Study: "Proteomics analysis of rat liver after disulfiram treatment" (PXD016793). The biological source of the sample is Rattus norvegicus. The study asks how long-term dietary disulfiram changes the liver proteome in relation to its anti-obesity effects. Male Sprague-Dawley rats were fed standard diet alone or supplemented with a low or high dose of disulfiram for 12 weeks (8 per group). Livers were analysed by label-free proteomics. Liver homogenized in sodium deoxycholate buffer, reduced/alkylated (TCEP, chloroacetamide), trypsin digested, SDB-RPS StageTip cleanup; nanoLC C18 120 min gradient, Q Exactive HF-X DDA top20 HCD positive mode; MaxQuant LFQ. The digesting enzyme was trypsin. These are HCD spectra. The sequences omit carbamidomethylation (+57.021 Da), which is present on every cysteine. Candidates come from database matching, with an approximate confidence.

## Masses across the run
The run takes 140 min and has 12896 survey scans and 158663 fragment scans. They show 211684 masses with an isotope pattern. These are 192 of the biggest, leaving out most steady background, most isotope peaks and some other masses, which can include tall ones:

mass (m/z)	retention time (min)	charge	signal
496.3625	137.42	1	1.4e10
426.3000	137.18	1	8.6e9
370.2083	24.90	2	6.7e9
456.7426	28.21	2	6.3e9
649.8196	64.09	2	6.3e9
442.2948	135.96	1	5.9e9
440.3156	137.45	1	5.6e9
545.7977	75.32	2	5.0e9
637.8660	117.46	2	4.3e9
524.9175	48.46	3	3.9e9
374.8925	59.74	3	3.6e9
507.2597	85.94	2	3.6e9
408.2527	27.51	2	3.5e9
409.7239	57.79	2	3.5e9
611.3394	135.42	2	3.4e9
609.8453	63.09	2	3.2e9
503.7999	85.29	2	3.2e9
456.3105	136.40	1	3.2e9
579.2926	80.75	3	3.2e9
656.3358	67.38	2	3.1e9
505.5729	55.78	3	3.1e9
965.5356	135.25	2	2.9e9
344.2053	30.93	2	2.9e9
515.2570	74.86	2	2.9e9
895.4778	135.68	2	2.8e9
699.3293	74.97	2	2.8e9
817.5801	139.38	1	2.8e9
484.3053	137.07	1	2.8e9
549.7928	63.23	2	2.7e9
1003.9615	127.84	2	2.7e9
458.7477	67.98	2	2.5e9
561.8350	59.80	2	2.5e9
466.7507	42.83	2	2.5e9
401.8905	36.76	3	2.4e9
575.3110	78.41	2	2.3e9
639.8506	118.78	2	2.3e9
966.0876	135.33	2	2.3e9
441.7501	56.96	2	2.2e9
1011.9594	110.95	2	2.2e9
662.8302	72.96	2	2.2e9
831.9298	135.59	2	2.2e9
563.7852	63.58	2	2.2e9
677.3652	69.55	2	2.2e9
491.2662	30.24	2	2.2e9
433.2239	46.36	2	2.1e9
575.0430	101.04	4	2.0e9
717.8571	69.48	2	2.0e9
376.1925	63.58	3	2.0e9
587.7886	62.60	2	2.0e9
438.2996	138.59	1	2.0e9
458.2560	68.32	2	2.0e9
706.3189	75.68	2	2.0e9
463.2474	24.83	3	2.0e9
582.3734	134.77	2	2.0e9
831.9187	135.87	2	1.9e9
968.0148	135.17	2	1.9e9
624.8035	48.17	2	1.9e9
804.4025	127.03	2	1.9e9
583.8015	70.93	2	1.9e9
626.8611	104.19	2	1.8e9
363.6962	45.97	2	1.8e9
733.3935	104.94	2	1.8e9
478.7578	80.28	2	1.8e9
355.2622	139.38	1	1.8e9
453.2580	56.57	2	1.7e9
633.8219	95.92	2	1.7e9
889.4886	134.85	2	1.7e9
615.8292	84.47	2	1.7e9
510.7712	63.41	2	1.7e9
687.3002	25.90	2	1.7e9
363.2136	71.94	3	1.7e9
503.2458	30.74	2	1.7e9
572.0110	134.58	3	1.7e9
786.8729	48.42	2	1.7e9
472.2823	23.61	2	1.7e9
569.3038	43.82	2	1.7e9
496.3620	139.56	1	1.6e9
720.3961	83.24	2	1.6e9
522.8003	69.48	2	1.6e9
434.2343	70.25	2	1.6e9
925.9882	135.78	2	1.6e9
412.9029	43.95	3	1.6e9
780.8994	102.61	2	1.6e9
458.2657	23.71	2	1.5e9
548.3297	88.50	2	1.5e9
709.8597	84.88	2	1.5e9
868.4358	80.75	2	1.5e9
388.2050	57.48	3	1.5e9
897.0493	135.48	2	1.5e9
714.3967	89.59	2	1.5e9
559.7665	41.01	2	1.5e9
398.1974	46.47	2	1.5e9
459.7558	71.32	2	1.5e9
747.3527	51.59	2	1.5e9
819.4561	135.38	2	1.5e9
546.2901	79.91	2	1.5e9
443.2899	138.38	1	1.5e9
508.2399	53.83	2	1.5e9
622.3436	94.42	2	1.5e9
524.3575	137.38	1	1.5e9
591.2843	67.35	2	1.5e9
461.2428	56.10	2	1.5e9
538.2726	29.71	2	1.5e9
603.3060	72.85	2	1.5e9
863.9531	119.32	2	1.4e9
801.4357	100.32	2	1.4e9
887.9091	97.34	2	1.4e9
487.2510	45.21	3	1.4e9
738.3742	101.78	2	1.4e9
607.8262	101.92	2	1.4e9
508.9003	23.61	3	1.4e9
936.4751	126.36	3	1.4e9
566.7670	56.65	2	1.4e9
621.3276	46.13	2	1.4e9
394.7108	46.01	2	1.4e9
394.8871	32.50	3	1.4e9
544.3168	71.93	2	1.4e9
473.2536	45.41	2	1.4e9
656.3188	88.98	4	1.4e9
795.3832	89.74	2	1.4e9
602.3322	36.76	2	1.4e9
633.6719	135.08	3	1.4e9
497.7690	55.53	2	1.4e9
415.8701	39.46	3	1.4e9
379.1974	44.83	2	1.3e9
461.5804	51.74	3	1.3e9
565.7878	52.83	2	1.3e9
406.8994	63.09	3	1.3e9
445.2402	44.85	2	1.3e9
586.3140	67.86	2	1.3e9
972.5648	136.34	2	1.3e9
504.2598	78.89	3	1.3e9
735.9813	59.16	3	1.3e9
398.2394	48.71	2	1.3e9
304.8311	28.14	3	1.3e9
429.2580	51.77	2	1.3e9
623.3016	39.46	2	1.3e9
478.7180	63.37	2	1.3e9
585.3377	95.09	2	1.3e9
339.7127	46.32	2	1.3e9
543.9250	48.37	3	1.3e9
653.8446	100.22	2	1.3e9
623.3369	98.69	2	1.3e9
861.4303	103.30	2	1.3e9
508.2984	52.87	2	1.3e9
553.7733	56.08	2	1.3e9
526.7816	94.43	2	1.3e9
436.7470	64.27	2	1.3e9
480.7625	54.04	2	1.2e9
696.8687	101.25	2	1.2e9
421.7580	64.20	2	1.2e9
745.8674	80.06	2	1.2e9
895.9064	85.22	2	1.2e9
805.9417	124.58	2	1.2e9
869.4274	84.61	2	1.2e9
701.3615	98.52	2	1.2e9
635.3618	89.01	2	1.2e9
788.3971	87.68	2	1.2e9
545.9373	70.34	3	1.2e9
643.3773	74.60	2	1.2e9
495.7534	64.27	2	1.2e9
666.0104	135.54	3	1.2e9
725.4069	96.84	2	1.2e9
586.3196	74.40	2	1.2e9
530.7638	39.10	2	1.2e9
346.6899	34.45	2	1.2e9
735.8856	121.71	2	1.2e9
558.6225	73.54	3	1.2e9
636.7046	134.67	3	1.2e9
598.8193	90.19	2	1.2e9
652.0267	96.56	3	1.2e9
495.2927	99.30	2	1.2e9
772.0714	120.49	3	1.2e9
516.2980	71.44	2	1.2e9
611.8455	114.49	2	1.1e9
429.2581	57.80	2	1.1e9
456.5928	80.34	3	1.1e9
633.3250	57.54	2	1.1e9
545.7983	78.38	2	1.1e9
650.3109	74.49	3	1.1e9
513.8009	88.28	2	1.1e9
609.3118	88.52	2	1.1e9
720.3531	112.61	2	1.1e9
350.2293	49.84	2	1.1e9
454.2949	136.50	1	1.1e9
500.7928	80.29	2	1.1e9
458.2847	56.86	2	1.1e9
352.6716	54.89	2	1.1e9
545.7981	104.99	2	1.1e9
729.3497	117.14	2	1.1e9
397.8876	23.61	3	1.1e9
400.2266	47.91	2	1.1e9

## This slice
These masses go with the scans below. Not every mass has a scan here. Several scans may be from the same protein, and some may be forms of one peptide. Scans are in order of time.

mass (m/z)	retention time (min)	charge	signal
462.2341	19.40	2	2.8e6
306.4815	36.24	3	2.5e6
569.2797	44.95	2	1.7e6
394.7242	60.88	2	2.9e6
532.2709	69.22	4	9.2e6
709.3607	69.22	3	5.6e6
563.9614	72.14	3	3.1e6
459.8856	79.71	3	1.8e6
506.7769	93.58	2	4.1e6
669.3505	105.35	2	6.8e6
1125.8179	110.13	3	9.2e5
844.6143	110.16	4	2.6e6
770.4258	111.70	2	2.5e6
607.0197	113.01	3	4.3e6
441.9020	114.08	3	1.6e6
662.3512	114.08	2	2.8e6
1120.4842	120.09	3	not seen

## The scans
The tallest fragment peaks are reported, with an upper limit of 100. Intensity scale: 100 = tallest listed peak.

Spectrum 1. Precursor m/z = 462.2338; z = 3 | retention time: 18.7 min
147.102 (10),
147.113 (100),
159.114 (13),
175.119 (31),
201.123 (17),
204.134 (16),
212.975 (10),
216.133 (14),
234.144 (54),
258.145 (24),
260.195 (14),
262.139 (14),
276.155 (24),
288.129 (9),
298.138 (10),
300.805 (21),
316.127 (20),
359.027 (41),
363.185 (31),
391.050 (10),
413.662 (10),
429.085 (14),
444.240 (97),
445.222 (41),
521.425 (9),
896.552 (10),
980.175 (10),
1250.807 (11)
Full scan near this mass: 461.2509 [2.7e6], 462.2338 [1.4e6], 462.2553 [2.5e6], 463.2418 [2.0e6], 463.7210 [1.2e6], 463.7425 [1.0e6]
What each peak is: nothing assigned
Proposed peptide: no reliable match

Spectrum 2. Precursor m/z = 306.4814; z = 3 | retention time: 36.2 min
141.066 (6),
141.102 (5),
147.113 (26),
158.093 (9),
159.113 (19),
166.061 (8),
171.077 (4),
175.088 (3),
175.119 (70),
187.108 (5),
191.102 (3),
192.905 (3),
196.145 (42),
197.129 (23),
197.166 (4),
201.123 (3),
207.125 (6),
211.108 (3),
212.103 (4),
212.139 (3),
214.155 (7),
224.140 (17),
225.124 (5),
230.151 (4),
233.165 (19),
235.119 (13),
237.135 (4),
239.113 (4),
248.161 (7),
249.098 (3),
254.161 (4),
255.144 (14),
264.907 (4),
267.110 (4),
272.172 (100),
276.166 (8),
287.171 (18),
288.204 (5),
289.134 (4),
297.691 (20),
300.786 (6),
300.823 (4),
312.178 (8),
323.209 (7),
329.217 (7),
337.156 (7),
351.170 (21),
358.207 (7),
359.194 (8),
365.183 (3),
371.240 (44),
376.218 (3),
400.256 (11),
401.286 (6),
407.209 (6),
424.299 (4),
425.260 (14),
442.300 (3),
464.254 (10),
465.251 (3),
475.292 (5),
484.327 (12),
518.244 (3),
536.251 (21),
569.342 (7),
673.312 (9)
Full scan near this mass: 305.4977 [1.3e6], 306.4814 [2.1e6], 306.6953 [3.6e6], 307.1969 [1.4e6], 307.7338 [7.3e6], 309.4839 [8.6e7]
What each peak is: 158.093 (y1-NH3), 175.119 (y1), 276.166 (y2), 337.156 (y5++), 407.209 (y3), 518.244 (y4-H2O), 536.251 (y4), 673.312 (y5)
Proposed peptide: FPHEMTR, 0.99
From: SKI3 subunit of superkiller complex (Skic3, D3ZL50)

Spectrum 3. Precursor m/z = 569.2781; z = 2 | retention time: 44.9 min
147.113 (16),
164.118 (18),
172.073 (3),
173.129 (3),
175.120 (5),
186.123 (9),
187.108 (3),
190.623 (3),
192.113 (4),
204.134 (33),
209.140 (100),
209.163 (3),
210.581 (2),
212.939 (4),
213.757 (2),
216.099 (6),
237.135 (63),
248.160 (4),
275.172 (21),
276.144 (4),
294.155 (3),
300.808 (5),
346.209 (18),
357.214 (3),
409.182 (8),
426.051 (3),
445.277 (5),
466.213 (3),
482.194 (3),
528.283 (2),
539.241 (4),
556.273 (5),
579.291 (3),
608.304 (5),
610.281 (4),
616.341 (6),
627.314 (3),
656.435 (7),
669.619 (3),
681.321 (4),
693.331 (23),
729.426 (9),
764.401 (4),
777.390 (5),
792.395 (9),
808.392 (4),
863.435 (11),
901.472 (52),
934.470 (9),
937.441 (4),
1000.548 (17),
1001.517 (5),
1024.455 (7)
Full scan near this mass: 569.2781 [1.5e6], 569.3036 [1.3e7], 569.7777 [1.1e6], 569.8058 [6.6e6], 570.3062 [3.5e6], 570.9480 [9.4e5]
What each peak is: 147.113 (y1), 173.129 (a2), 248.160 (y2), 608.304 (y5), 808.392 (y7), 937.441 (y8), 1024.455 (y9)
Proposed peptide: ISEAESLCTK, 0.90
From: SKI3 subunit of superkiller complex (Skic3, D3ZL50)
Another precursor seems to contribute: HVGDLGNVAAGK, charge 2, m/z 569.30; its peaks: 204.134 (y2), 237.135 (b2), 275.172 (y3), 294.155 (b3), 346.209 (y4), 409.182 (b4), 445.277 (y5), 579.291 (b6), 616.341 (y7), 693.331 (b7), 729.426 (y8), 792.395 (b8), 863.435 (b9), 901.472 (y10), 934.470 (b10)

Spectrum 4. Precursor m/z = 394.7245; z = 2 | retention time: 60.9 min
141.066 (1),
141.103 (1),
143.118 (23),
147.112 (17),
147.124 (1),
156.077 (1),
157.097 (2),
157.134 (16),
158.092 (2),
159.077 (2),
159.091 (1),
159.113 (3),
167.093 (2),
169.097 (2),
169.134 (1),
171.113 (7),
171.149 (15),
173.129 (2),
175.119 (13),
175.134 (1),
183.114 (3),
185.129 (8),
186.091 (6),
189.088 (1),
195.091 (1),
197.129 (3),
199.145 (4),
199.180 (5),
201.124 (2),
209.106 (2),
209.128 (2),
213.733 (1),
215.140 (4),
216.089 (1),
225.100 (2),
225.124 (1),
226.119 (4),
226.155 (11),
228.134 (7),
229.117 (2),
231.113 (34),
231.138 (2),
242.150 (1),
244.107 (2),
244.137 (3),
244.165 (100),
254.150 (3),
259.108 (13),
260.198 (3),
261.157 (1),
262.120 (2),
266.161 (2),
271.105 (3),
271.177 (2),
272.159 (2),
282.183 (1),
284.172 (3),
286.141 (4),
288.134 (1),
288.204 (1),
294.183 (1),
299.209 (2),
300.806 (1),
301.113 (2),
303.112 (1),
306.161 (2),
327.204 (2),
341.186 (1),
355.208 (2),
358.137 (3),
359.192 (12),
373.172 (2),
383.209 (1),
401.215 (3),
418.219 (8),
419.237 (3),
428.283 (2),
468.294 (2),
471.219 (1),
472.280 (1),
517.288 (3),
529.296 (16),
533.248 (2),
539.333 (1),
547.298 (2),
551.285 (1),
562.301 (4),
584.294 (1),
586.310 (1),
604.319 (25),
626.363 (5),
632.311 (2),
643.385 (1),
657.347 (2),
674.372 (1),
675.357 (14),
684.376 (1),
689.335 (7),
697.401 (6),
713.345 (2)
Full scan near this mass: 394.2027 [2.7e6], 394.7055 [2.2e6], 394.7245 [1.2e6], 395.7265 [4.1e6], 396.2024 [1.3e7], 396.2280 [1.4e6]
What each peak is: 157.134 (a2), 158.092 (y1-NH3), 159.091 (immonium W), 175.119 (y1), 185.129 (b2), 244.165 (a3), 254.150 (b3-H2O), 272.159 (b3), 418.219 (y3), 517.288 (y4), 586.310 (y5-H2O), 604.319 (y5), 657.347 (y6-H2O), 675.357 (y6)
Proposed peptide: LASVGWR, 0.90
From: COMM domain containing 4 (Commd4, A0A8I5ZSV2)

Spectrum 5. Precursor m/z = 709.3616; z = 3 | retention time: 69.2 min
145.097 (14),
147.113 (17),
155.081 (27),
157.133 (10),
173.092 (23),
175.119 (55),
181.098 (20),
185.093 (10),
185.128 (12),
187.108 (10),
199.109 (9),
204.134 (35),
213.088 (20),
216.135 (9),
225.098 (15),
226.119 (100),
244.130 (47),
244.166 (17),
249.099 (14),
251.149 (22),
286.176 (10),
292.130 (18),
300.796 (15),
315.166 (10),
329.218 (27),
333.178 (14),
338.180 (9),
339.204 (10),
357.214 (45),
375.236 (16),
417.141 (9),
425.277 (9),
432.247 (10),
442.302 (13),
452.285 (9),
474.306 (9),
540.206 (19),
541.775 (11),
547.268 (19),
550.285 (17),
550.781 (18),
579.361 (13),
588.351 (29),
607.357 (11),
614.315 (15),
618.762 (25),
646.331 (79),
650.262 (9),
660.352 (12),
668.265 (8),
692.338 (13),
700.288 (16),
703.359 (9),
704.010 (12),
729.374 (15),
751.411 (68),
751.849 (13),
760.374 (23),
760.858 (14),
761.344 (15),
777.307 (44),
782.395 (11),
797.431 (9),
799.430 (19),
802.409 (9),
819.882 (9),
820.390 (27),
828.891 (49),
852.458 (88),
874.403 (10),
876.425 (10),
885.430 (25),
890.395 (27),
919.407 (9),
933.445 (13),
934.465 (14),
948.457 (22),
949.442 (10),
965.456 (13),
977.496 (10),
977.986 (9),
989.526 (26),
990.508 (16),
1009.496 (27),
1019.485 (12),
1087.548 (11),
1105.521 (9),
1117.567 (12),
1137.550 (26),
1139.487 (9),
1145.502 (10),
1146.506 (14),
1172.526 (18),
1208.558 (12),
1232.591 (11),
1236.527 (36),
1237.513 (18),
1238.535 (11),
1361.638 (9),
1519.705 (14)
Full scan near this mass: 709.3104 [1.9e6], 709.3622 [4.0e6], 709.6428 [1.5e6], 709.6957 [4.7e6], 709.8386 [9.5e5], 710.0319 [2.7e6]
What each peak is: 145.097 (a2), 155.081 (b2-H2O), 157.133 (int AL-CO), 173.092 (b2), 175.119 (y1), 185.128 (int AL), 216.135 (a3), 225.098 (int HS), 226.119 (b3-H2O), 244.130 (b3), 251.149 (int LH), 286.176 (int TAL), 315.166 (int NVT), 329.218 (a4), 338.180 (int LHS), 339.204 (b4-H2O), 357.214 (b4), 375.236 (y3), 452.285 (b5-H2O), 474.306 (y4), 550.285 (y9-H2O++), 550.781 (y9-NH3++), 579.361 (a6), 588.351 (y5), 607.357 (b6), 703.359 (prec-H2O+++), 751.411 (y6), 751.849 (y13-NH3++), 760.374 (y13++), 760.858 (b14-H2O++), 761.344 (b14-NH3++), 819.882 (y14-H2O++), 820.390 (y14-NH3++), 828.891 (y14++), 852.458 (y7), 876.425 (b16++), 885.430 (y15++), 933.445 (y16-NH3++), 977.496 (y17++), 989.526 (y8), 1009.496 (b10), 1117.567 (y9), 1137.550 (b11), 1232.591 (y10), 1361.638 (y11), 1519.705 (y13)
Proposed peptide: ATALLHSAEDQHTYNVTVR, 0.99
From: SKI3 subunit of superkiller complex (Skic3, D3ZL50)
Another precursor seems to contribute: M(ox)EKDEQIPDGM(ox)CIDVEGK, charge 3, m/z 709.31; its peaks: 147.113 (y1), 204.134 (y2), 333.178 (y3), 432.247 (y4), 777.307 (b6), 890.395 (b7), 1236.527 (y11)

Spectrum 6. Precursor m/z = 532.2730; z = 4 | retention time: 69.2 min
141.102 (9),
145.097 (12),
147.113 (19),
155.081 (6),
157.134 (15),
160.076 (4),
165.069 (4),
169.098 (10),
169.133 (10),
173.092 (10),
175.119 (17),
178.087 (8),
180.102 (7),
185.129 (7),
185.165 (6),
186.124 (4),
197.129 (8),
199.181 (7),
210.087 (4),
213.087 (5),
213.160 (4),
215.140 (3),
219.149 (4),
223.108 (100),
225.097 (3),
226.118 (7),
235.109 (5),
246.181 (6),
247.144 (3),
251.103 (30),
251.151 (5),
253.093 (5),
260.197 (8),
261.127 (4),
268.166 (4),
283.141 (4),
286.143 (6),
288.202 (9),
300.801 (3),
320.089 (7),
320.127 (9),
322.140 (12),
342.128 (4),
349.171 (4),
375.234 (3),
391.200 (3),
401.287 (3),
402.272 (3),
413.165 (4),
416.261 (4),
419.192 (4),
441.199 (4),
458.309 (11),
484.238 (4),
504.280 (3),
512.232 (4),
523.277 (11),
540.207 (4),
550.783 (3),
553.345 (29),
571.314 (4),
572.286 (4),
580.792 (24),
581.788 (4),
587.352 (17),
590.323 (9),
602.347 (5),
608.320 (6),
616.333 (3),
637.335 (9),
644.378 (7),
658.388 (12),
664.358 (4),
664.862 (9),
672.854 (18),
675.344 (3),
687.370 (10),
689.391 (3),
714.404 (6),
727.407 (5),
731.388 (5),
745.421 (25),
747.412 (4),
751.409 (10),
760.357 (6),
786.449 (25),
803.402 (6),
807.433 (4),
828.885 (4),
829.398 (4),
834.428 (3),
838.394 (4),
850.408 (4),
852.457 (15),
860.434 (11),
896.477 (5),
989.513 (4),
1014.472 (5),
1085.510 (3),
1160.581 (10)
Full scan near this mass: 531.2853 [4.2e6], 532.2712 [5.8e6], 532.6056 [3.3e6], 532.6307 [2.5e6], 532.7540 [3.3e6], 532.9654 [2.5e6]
Same neutral mass as scan 5, in a different charge state and at about the same time. Recurring here: that scan's b2, y1, y3, y6, y7, y8, y13++ and y14++.
What each peak is: 145.097 (a2), 155.081 (b2-H2O), 173.092 (b2), 175.119 (y1), 226.118 (b3-H2O), 375.234 (y3), 550.783 (y9-NH3++), 571.314 (y5-NH3), 747.412 (b8-H2O), 751.409 (y6), 760.357 (y13++), 828.885 (y14++), 852.457 (y7), 989.513 (y8)
Proposed peptide: ATALLHSAEDQHTYNVTVR, 0.90
From: SKI3 subunit of superkiller complex (Skic3, D3ZL50)
Another precursor seems to contribute: DGM(ox)SAEGLLR, charge 2, m/z 532.76; its peaks: 288.202 (y2), 320.089 (b3), 401.287 (y3), 458.309 (y4), 587.352 (y5), 658.388 (y6), 745.421 (y7)

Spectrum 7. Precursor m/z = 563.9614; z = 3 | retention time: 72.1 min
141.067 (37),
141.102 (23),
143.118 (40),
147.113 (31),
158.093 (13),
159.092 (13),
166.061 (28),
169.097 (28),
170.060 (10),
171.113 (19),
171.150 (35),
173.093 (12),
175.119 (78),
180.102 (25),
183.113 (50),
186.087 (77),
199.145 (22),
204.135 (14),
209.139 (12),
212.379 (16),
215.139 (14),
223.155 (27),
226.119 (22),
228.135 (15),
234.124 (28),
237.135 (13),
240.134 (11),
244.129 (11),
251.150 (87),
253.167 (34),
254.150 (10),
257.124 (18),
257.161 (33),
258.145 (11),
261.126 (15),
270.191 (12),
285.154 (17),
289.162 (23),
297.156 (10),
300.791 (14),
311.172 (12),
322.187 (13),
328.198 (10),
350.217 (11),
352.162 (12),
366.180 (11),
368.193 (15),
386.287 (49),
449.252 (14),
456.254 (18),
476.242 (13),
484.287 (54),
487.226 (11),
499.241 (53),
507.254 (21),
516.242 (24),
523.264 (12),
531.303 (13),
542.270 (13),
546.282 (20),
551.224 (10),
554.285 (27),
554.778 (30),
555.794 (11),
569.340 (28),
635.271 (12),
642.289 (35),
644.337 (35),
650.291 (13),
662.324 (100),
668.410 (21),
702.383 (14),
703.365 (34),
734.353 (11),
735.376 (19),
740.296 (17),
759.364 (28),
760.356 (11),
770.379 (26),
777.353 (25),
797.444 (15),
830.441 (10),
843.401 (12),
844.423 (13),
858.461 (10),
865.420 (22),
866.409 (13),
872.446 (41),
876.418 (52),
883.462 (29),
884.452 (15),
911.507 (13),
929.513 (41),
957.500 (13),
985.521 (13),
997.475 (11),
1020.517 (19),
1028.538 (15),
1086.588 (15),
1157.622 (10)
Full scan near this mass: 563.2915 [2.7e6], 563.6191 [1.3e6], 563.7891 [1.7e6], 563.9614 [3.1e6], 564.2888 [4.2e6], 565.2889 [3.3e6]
What each peak is: 147.113 (y1), 158.093 (a3), 186.087 (b3), 204.135 (y2), 257.161 (a4), 285.154 (b4), 542.270 (y5), 546.282 (y10++), 703.365 (y14++), 770.379 (y7), 883.462 (y8), 1020.517 (y9)
Proposed peptide: GGAVAGSVAHILDSNHGK, 0.90
From: SKI3 subunit of superkiller complex (Skic3, D3ZL50)

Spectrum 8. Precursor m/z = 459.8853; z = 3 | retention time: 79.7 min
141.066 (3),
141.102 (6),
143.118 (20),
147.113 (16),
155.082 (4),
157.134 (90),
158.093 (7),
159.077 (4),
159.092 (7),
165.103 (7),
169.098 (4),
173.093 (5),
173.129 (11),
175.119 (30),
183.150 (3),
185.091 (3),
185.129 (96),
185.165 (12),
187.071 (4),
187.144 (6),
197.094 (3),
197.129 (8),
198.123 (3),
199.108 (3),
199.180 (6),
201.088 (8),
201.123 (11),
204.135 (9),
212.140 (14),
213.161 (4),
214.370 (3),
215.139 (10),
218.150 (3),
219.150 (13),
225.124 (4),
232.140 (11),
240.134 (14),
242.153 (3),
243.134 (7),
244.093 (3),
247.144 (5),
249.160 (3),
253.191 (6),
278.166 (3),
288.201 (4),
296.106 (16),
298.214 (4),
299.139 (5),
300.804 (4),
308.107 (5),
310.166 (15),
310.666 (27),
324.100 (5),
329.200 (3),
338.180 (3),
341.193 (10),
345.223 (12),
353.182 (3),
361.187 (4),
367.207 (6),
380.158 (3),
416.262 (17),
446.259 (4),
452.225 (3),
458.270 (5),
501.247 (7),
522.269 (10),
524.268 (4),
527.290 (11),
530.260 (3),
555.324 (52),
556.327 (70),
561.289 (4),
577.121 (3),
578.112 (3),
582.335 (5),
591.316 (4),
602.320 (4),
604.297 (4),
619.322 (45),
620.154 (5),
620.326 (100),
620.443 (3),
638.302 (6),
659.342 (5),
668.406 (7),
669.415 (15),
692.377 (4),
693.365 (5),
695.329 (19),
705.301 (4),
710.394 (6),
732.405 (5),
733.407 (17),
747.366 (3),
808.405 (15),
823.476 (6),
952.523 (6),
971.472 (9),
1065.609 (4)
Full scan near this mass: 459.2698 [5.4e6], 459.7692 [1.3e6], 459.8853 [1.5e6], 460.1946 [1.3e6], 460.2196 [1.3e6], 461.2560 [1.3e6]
What each peak is: 158.093 (y1-NH3), 175.119 (y1), 219.150 (a2), 247.144 (b2), 338.180 (y2), 501.247 (y3), 638.302 (y4), 695.329 (y5), 808.405 (y6), 971.472 (y7)
Proposed peptide: VFCYLGHYYR, 0.90
From: SKI3 subunit of superkiller complex (Skic3, D3ZL50)

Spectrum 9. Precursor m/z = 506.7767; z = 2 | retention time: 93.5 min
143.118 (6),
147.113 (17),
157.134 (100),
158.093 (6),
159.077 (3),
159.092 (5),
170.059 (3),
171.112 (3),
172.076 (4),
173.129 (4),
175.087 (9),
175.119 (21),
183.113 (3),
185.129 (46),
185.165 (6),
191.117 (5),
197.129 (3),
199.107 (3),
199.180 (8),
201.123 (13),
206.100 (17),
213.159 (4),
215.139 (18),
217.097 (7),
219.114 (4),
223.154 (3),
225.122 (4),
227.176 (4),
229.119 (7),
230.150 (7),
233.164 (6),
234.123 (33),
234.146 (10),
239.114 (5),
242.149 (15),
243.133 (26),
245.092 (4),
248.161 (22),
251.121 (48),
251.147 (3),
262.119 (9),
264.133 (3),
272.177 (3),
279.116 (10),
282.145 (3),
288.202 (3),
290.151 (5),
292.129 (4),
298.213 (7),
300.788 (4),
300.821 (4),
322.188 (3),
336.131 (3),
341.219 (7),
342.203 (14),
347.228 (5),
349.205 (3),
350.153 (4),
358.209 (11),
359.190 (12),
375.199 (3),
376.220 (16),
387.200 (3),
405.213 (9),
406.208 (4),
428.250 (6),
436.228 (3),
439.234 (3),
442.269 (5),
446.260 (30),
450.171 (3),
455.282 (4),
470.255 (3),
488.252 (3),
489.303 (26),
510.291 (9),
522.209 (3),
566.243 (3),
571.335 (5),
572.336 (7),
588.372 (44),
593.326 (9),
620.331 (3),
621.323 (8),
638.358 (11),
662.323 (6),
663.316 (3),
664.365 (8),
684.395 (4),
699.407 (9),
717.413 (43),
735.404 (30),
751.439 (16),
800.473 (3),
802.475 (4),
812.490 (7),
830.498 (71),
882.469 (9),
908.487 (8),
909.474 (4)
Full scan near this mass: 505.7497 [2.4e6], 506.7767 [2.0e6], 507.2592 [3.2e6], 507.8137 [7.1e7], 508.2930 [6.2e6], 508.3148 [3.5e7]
What each peak is: 147.113 (y1), 234.123 (a2), 234.146 (y2), 245.092 (b2-NH3), 262.119 (b2), 347.228 (y3), 375.199 (b3), 376.220 (y6++), 510.291 (y4), 621.323 (y5-NH3), 751.439 (y6)
Proposed peptide: NFIQYLSK, 0.90
From: SKI3 subunit of superkiller complex (Skic3, D3ZL50)
Another precursor seems to contribute: MFAAFPTTK, charge 2, m/z 507.26; its peaks: 248.161 (y2), 279.116 (b2), 349.205 (y3), 350.153 (b3), 446.260 (y4), 593.326 (y5), 664.365 (y6), 735.404 (y7), 882.469 (y8)

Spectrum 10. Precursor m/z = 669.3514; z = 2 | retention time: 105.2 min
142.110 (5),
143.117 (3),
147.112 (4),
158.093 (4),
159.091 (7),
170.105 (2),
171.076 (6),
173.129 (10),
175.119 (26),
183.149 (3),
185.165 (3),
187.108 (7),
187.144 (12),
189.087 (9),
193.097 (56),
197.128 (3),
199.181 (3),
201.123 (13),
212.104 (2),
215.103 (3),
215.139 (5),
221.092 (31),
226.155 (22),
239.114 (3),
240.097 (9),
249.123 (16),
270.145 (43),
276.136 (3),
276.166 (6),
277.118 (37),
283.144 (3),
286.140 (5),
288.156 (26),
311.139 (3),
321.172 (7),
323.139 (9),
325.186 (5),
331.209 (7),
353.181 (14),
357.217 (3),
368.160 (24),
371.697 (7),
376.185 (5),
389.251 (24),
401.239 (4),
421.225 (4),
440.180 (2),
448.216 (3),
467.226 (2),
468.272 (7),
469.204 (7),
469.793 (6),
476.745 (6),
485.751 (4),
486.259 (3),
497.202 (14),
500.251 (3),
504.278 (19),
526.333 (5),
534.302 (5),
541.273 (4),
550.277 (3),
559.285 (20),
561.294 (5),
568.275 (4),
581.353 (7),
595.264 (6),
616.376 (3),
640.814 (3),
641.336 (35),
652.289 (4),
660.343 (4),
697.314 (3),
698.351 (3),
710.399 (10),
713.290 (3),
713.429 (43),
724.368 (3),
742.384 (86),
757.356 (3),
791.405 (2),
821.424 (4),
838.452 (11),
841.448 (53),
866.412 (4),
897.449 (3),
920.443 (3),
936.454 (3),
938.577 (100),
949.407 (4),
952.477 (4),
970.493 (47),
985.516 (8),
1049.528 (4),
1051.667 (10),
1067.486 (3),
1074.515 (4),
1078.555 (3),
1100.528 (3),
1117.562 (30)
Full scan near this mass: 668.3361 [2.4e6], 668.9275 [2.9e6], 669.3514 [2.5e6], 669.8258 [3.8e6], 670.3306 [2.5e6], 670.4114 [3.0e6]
What each peak is: 158.093 (y1-NH3), 175.119 (y1), 212.104 (a2), 240.097 (b2), 325.186 (a3), 331.209 (y3), 353.181 (b3), 468.272 (y4), 500.251 (b4), 581.353 (y5), 660.343 (prec-H2O++), 710.399 (y6), 757.356 (b6), 821.424 (y7-NH3), 838.452 (y7), 985.516 (y8)
Proposed peptide: Q(-nh3)QLFQELHGVR, 0.20; alternatively QQ(-nh3)LFQELHGVR, 0.15
From: Chaperone Ric-8A (Ric8a, Q80ZG1), if the peptide is right

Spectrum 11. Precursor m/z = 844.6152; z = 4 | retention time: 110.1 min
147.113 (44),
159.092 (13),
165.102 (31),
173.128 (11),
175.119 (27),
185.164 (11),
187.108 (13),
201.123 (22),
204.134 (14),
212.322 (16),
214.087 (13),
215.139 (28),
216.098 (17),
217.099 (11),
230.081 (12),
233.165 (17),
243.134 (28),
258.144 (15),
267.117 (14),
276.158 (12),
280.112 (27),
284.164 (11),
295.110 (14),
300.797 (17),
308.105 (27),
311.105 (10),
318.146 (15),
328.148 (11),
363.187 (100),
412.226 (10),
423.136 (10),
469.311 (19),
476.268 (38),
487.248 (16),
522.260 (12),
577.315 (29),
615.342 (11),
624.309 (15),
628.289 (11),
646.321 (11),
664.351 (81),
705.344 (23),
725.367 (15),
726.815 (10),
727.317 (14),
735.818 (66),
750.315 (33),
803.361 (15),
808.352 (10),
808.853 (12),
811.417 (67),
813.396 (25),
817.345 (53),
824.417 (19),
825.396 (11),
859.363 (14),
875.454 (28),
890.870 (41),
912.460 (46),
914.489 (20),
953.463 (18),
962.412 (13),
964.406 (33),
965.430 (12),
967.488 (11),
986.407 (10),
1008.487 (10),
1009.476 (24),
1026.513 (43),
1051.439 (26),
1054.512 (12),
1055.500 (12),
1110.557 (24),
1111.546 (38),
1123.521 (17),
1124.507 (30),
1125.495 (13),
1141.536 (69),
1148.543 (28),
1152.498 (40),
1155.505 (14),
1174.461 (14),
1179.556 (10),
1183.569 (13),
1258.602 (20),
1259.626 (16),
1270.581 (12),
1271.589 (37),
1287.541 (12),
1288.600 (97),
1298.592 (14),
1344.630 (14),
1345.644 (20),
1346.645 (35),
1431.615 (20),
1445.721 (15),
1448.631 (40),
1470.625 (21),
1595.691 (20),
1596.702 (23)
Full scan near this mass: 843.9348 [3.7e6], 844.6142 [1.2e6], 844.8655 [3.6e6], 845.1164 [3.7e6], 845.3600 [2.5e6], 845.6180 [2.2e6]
What each peak is: 147.113 (y1), 173.128 (int TV-CO), 201.123 (int TV), 215.139 (int TI), 216.098 (int NT), 258.144 (y2-H2O), 267.117 (int M(ox)F-CO), 276.158 (y2), 280.112 (int FC-CO), 295.110 (int M(ox)F), 308.105 (int FC), 311.105 (int YM(ox)), 363.187 (y3), 476.268 (y4), 487.248 (b5), 577.315 (y5), 624.309 (b6), 664.351 (y6), 725.367 (b7), 726.815 (b14-H2O++), 727.317 (b14-NH3++), 735.818 (b14++), 808.352 (b15-H2O++), 808.853 (b15-NH3++), 811.417 (y7), 817.345 (b15++), 824.417 (b8), 890.870 (b16++), 912.460 (y8), 953.463 (b9), 964.406 (b17++), 1008.487 (y9-H2O), 1009.476 (y9-NH3), 1026.513 (y9), 1054.512 (b10), 1123.521 (y10-H2O), 1124.507 (y10-NH3), 1141.536 (y10), 1183.569 (b11), 1270.581 (y11-H2O), 1271.589 (y11-NH3), 1288.600 (y11), 1298.592 (b12), 1431.615 (y12-NH3), 1448.631 (y12), 1470.625 (b14), 1595.691 (y13), 1596.702 (y13 isotope)
Proposed peptide: KSDGVHTVETEDGDYM(ox)FCFDNTFSTISEK, 0.99
From: Transmembrane emp24 domain-containing protein 5 (Tmed5, Q6AXN3)

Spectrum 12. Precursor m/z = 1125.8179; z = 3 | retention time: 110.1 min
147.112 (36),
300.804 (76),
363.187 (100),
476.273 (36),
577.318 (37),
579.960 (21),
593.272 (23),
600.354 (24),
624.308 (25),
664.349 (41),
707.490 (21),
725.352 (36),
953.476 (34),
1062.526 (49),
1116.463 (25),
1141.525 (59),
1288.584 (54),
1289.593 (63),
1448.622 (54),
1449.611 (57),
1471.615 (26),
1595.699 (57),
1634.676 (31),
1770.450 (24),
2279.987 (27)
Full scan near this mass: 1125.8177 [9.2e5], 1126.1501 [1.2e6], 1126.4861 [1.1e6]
Same neutral mass as scan 11, in a different charge state and at about the same time. The peaks in common include that scan's y3, y4, y5, y6, y10, y11, y12 and y13.
What each peak is: 147.112 (y1), 363.187 (y3), 476.273 (y4), 577.318 (y5), 624.308 (b6), 664.349 (y6), 725.352 (b7), 953.476 (b9), 1141.525 (y10), 1288.584 (y11), 1289.593 (y11 isotope), 1448.622 (y12), 1595.699 (y13)
Proposed peptide: KSDGVHTVETEDGDYM(ox)FCFDNTFSTISEK, 0.90
From: Transmembrane emp24 domain-containing protein 5 (Tmed5, Q6AXN3)

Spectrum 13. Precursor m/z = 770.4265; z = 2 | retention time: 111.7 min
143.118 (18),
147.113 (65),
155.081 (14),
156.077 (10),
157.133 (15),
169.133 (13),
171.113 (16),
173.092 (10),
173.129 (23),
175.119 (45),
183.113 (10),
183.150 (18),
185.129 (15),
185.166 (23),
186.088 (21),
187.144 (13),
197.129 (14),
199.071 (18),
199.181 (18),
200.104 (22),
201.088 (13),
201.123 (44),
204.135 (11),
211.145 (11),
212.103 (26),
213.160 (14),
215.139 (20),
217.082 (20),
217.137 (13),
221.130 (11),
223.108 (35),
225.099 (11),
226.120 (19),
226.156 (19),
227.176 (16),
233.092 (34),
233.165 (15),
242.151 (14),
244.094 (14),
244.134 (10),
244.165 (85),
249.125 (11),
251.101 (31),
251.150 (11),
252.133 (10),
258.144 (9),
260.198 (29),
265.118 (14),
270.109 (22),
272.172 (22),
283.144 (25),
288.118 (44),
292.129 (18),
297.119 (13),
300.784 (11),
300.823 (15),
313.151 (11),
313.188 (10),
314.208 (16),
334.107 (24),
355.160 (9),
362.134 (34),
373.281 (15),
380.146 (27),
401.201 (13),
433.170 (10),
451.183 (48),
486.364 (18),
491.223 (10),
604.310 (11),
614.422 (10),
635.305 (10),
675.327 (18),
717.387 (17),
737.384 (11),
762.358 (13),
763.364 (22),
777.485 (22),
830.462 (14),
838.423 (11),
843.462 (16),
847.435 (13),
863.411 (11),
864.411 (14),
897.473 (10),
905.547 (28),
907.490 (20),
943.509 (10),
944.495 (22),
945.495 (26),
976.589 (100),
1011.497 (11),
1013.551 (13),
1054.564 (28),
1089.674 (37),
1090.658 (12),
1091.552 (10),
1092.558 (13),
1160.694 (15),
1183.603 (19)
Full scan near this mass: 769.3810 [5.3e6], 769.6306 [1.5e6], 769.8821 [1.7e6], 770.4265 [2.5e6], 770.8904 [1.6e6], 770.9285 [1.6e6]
What each peak is: 147.113 (y1), 223.108 (a2), 233.092 (b2-H2O), 251.101 (b2), 260.198 (y2), 270.109 (int SEA-H2O), 288.118 (int SEA), 313.188 (int IAQ), 362.134 (b3-H2O), 373.281 (y3), 380.146 (b3), 401.201 (int SEAI), 433.170 (b4-H2O), 451.183 (b4), 486.364 (y4), 491.223 (int AQYQ), 614.422 (y5), 635.305 (b6), 763.364 (b7), 777.485 (y6), 905.547 (y7), 976.589 (y8), 1089.674 (y9), 1160.694 (y10)
Proposed peptide: YSEAIAQYQLIIK, 0.99
From: SKI3 subunit of superkiller complex (Skic3, D3ZL50)

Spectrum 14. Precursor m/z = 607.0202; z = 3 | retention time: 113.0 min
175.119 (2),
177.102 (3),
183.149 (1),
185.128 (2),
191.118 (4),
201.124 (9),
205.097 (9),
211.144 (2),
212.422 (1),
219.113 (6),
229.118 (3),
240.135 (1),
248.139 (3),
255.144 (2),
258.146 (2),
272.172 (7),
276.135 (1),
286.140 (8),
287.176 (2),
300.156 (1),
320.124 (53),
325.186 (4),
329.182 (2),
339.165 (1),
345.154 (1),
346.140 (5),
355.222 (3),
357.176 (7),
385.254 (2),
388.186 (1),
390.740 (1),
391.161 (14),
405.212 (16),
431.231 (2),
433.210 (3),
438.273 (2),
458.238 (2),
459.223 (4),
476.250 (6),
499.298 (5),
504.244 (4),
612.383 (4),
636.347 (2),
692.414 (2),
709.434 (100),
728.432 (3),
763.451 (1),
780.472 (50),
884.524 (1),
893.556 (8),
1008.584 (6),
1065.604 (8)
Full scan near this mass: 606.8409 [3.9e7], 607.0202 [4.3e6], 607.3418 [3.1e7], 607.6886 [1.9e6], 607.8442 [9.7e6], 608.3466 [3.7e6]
What each peak is: nothing assigned
Proposed peptide: unassigned

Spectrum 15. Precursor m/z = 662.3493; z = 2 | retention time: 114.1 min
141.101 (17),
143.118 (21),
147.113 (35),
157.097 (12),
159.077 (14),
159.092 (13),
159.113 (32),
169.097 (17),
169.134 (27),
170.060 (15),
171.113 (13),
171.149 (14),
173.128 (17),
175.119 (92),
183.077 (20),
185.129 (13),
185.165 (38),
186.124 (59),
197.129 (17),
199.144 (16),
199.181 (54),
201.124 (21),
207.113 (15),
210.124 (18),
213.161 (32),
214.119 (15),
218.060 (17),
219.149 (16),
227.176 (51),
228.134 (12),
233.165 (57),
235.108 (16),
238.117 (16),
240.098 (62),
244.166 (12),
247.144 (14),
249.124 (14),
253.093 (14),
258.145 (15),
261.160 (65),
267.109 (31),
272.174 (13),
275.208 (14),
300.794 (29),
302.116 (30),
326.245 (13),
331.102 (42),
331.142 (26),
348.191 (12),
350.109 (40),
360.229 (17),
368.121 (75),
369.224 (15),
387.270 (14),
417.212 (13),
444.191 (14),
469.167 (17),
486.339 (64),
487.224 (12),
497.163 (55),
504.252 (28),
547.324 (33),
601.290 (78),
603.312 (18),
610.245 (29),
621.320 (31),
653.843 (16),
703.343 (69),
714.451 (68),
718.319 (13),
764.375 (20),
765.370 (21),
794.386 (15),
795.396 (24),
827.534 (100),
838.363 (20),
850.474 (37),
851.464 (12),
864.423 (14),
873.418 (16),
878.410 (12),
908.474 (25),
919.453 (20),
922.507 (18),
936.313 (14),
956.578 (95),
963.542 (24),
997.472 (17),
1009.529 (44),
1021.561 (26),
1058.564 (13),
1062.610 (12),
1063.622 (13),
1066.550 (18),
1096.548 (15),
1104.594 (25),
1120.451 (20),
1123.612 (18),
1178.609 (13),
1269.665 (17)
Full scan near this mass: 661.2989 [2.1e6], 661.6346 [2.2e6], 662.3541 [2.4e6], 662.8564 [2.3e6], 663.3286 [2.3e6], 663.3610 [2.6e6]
What each peak is: 175.119 (y1), 350.109 (b3-H2O), 368.121 (b3), 387.270 (y3), 469.167 (a4), 486.339 (y4), 497.163 (b4), 547.324 (y9++), 610.245 (b5), 653.843 (prec-NH3++), 714.451 (y6), 827.534 (y7), 838.363 (b7), 956.578 (y8)
Proposed peptide: DDHELIDVLVR, 0.99
From: SKI3 subunit of superkiller complex (Skic3, D3ZL50)

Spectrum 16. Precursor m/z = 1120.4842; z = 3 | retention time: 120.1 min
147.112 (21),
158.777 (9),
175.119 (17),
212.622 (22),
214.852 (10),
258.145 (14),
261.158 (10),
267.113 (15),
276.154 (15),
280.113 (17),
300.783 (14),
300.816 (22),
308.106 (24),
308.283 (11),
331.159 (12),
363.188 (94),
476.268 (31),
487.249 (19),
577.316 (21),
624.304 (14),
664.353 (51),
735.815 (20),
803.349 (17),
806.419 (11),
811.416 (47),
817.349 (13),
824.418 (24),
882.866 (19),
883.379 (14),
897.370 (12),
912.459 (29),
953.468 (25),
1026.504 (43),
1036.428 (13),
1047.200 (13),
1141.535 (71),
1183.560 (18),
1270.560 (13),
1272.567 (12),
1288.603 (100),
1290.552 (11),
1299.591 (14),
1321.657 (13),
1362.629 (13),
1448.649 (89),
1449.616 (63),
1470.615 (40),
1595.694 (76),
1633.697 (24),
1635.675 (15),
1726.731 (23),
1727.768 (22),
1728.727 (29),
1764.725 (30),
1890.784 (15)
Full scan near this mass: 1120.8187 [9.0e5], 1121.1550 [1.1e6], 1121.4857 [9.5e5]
Against scan 11, the neutral mass is about 16.00 Da lighter. Shared peaks include scan 11's y6, y7, y8, y9, y10, y11, y12 and y13. Shifted by that mass, divided by the ion's charge: scan 11's b16++ to 882.866.
What each peak is: 147.112 (y1), 258.145 (y2-H2O), 276.154 (y2), 308.106 (int FC), 331.159 (b3), 363.188 (y3), 476.268 (y4), 487.249 (b5), 577.316 (y5), 624.304 (b6), 664.353 (y6), 735.815 (b14++), 806.419 (b8-H2O), 811.416 (y7), 817.349 (b15++), 824.418 (b8), 882.866 (b16++), 912.459 (y8), 953.468 (b9), 1026.504 (y9), 1036.428 (b18++), 1141.535 (y10), 1183.560 (b11), 1288.603 (y11), 1448.649 (y12), 1470.615 (b14), 1595.694 (y13), 1633.697 (b15), 1726.731 (y14), 1764.725 (b16)
Proposed peptide: KSDGVHTVETEDGDYMFCFDNTFSTISEK, 0.99
From: Transmembrane emp24 domain-containing protein 5 (Tmed5, Q6AXN3)

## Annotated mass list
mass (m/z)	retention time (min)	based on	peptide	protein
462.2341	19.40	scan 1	unassigned	-
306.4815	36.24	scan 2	FPHEMTR	Skic3
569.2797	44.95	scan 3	ISEAESLCTK	Skic3
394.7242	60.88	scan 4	LASVGWR	Commd4
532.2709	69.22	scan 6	ATALLHSAEDQHTYNVTVR	Skic3
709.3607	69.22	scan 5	ATALLHSAEDQHTYNVTVR	Skic3
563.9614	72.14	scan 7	GGAVAGSVAHILDSNHGK	Skic3
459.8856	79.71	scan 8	VFCYLGHYYR	Skic3
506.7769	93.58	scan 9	NFIQYLSK	Skic3
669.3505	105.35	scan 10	Q(-nh3)QLFQELHGVR (only a guess)	Ric8a, if the peptide is right
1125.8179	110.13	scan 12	KSDGVHTVETEDGDYM(ox)FCFDNTFSTISEK	Tmed5
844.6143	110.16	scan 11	KSDGVHTVETEDGDYM(ox)FCFDNTFSTISEK	Tmed5
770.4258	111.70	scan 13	YSEAIAQYQLIIK	Skic3
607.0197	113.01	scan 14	unassigned	-
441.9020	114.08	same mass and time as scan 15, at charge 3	DDHELIDVLVR	Skic3
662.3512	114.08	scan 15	DDHELIDVLVR	Skic3
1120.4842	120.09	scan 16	KSDGVHTVETEDGDYMFCFDNTFSTISEK	Tmed5

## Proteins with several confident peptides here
- Scans 2, 3, 5, 6, 7, 8, 9, 13 and 15: 8 peptides of SKI3 subunit of superkiller complex (Skic3, D3ZL50). These scans cover residues 207-221, 495-504, 648-660, 1006-1024, 1212-1229, 1341-1350 and 1533-1543 of its 1563 residues.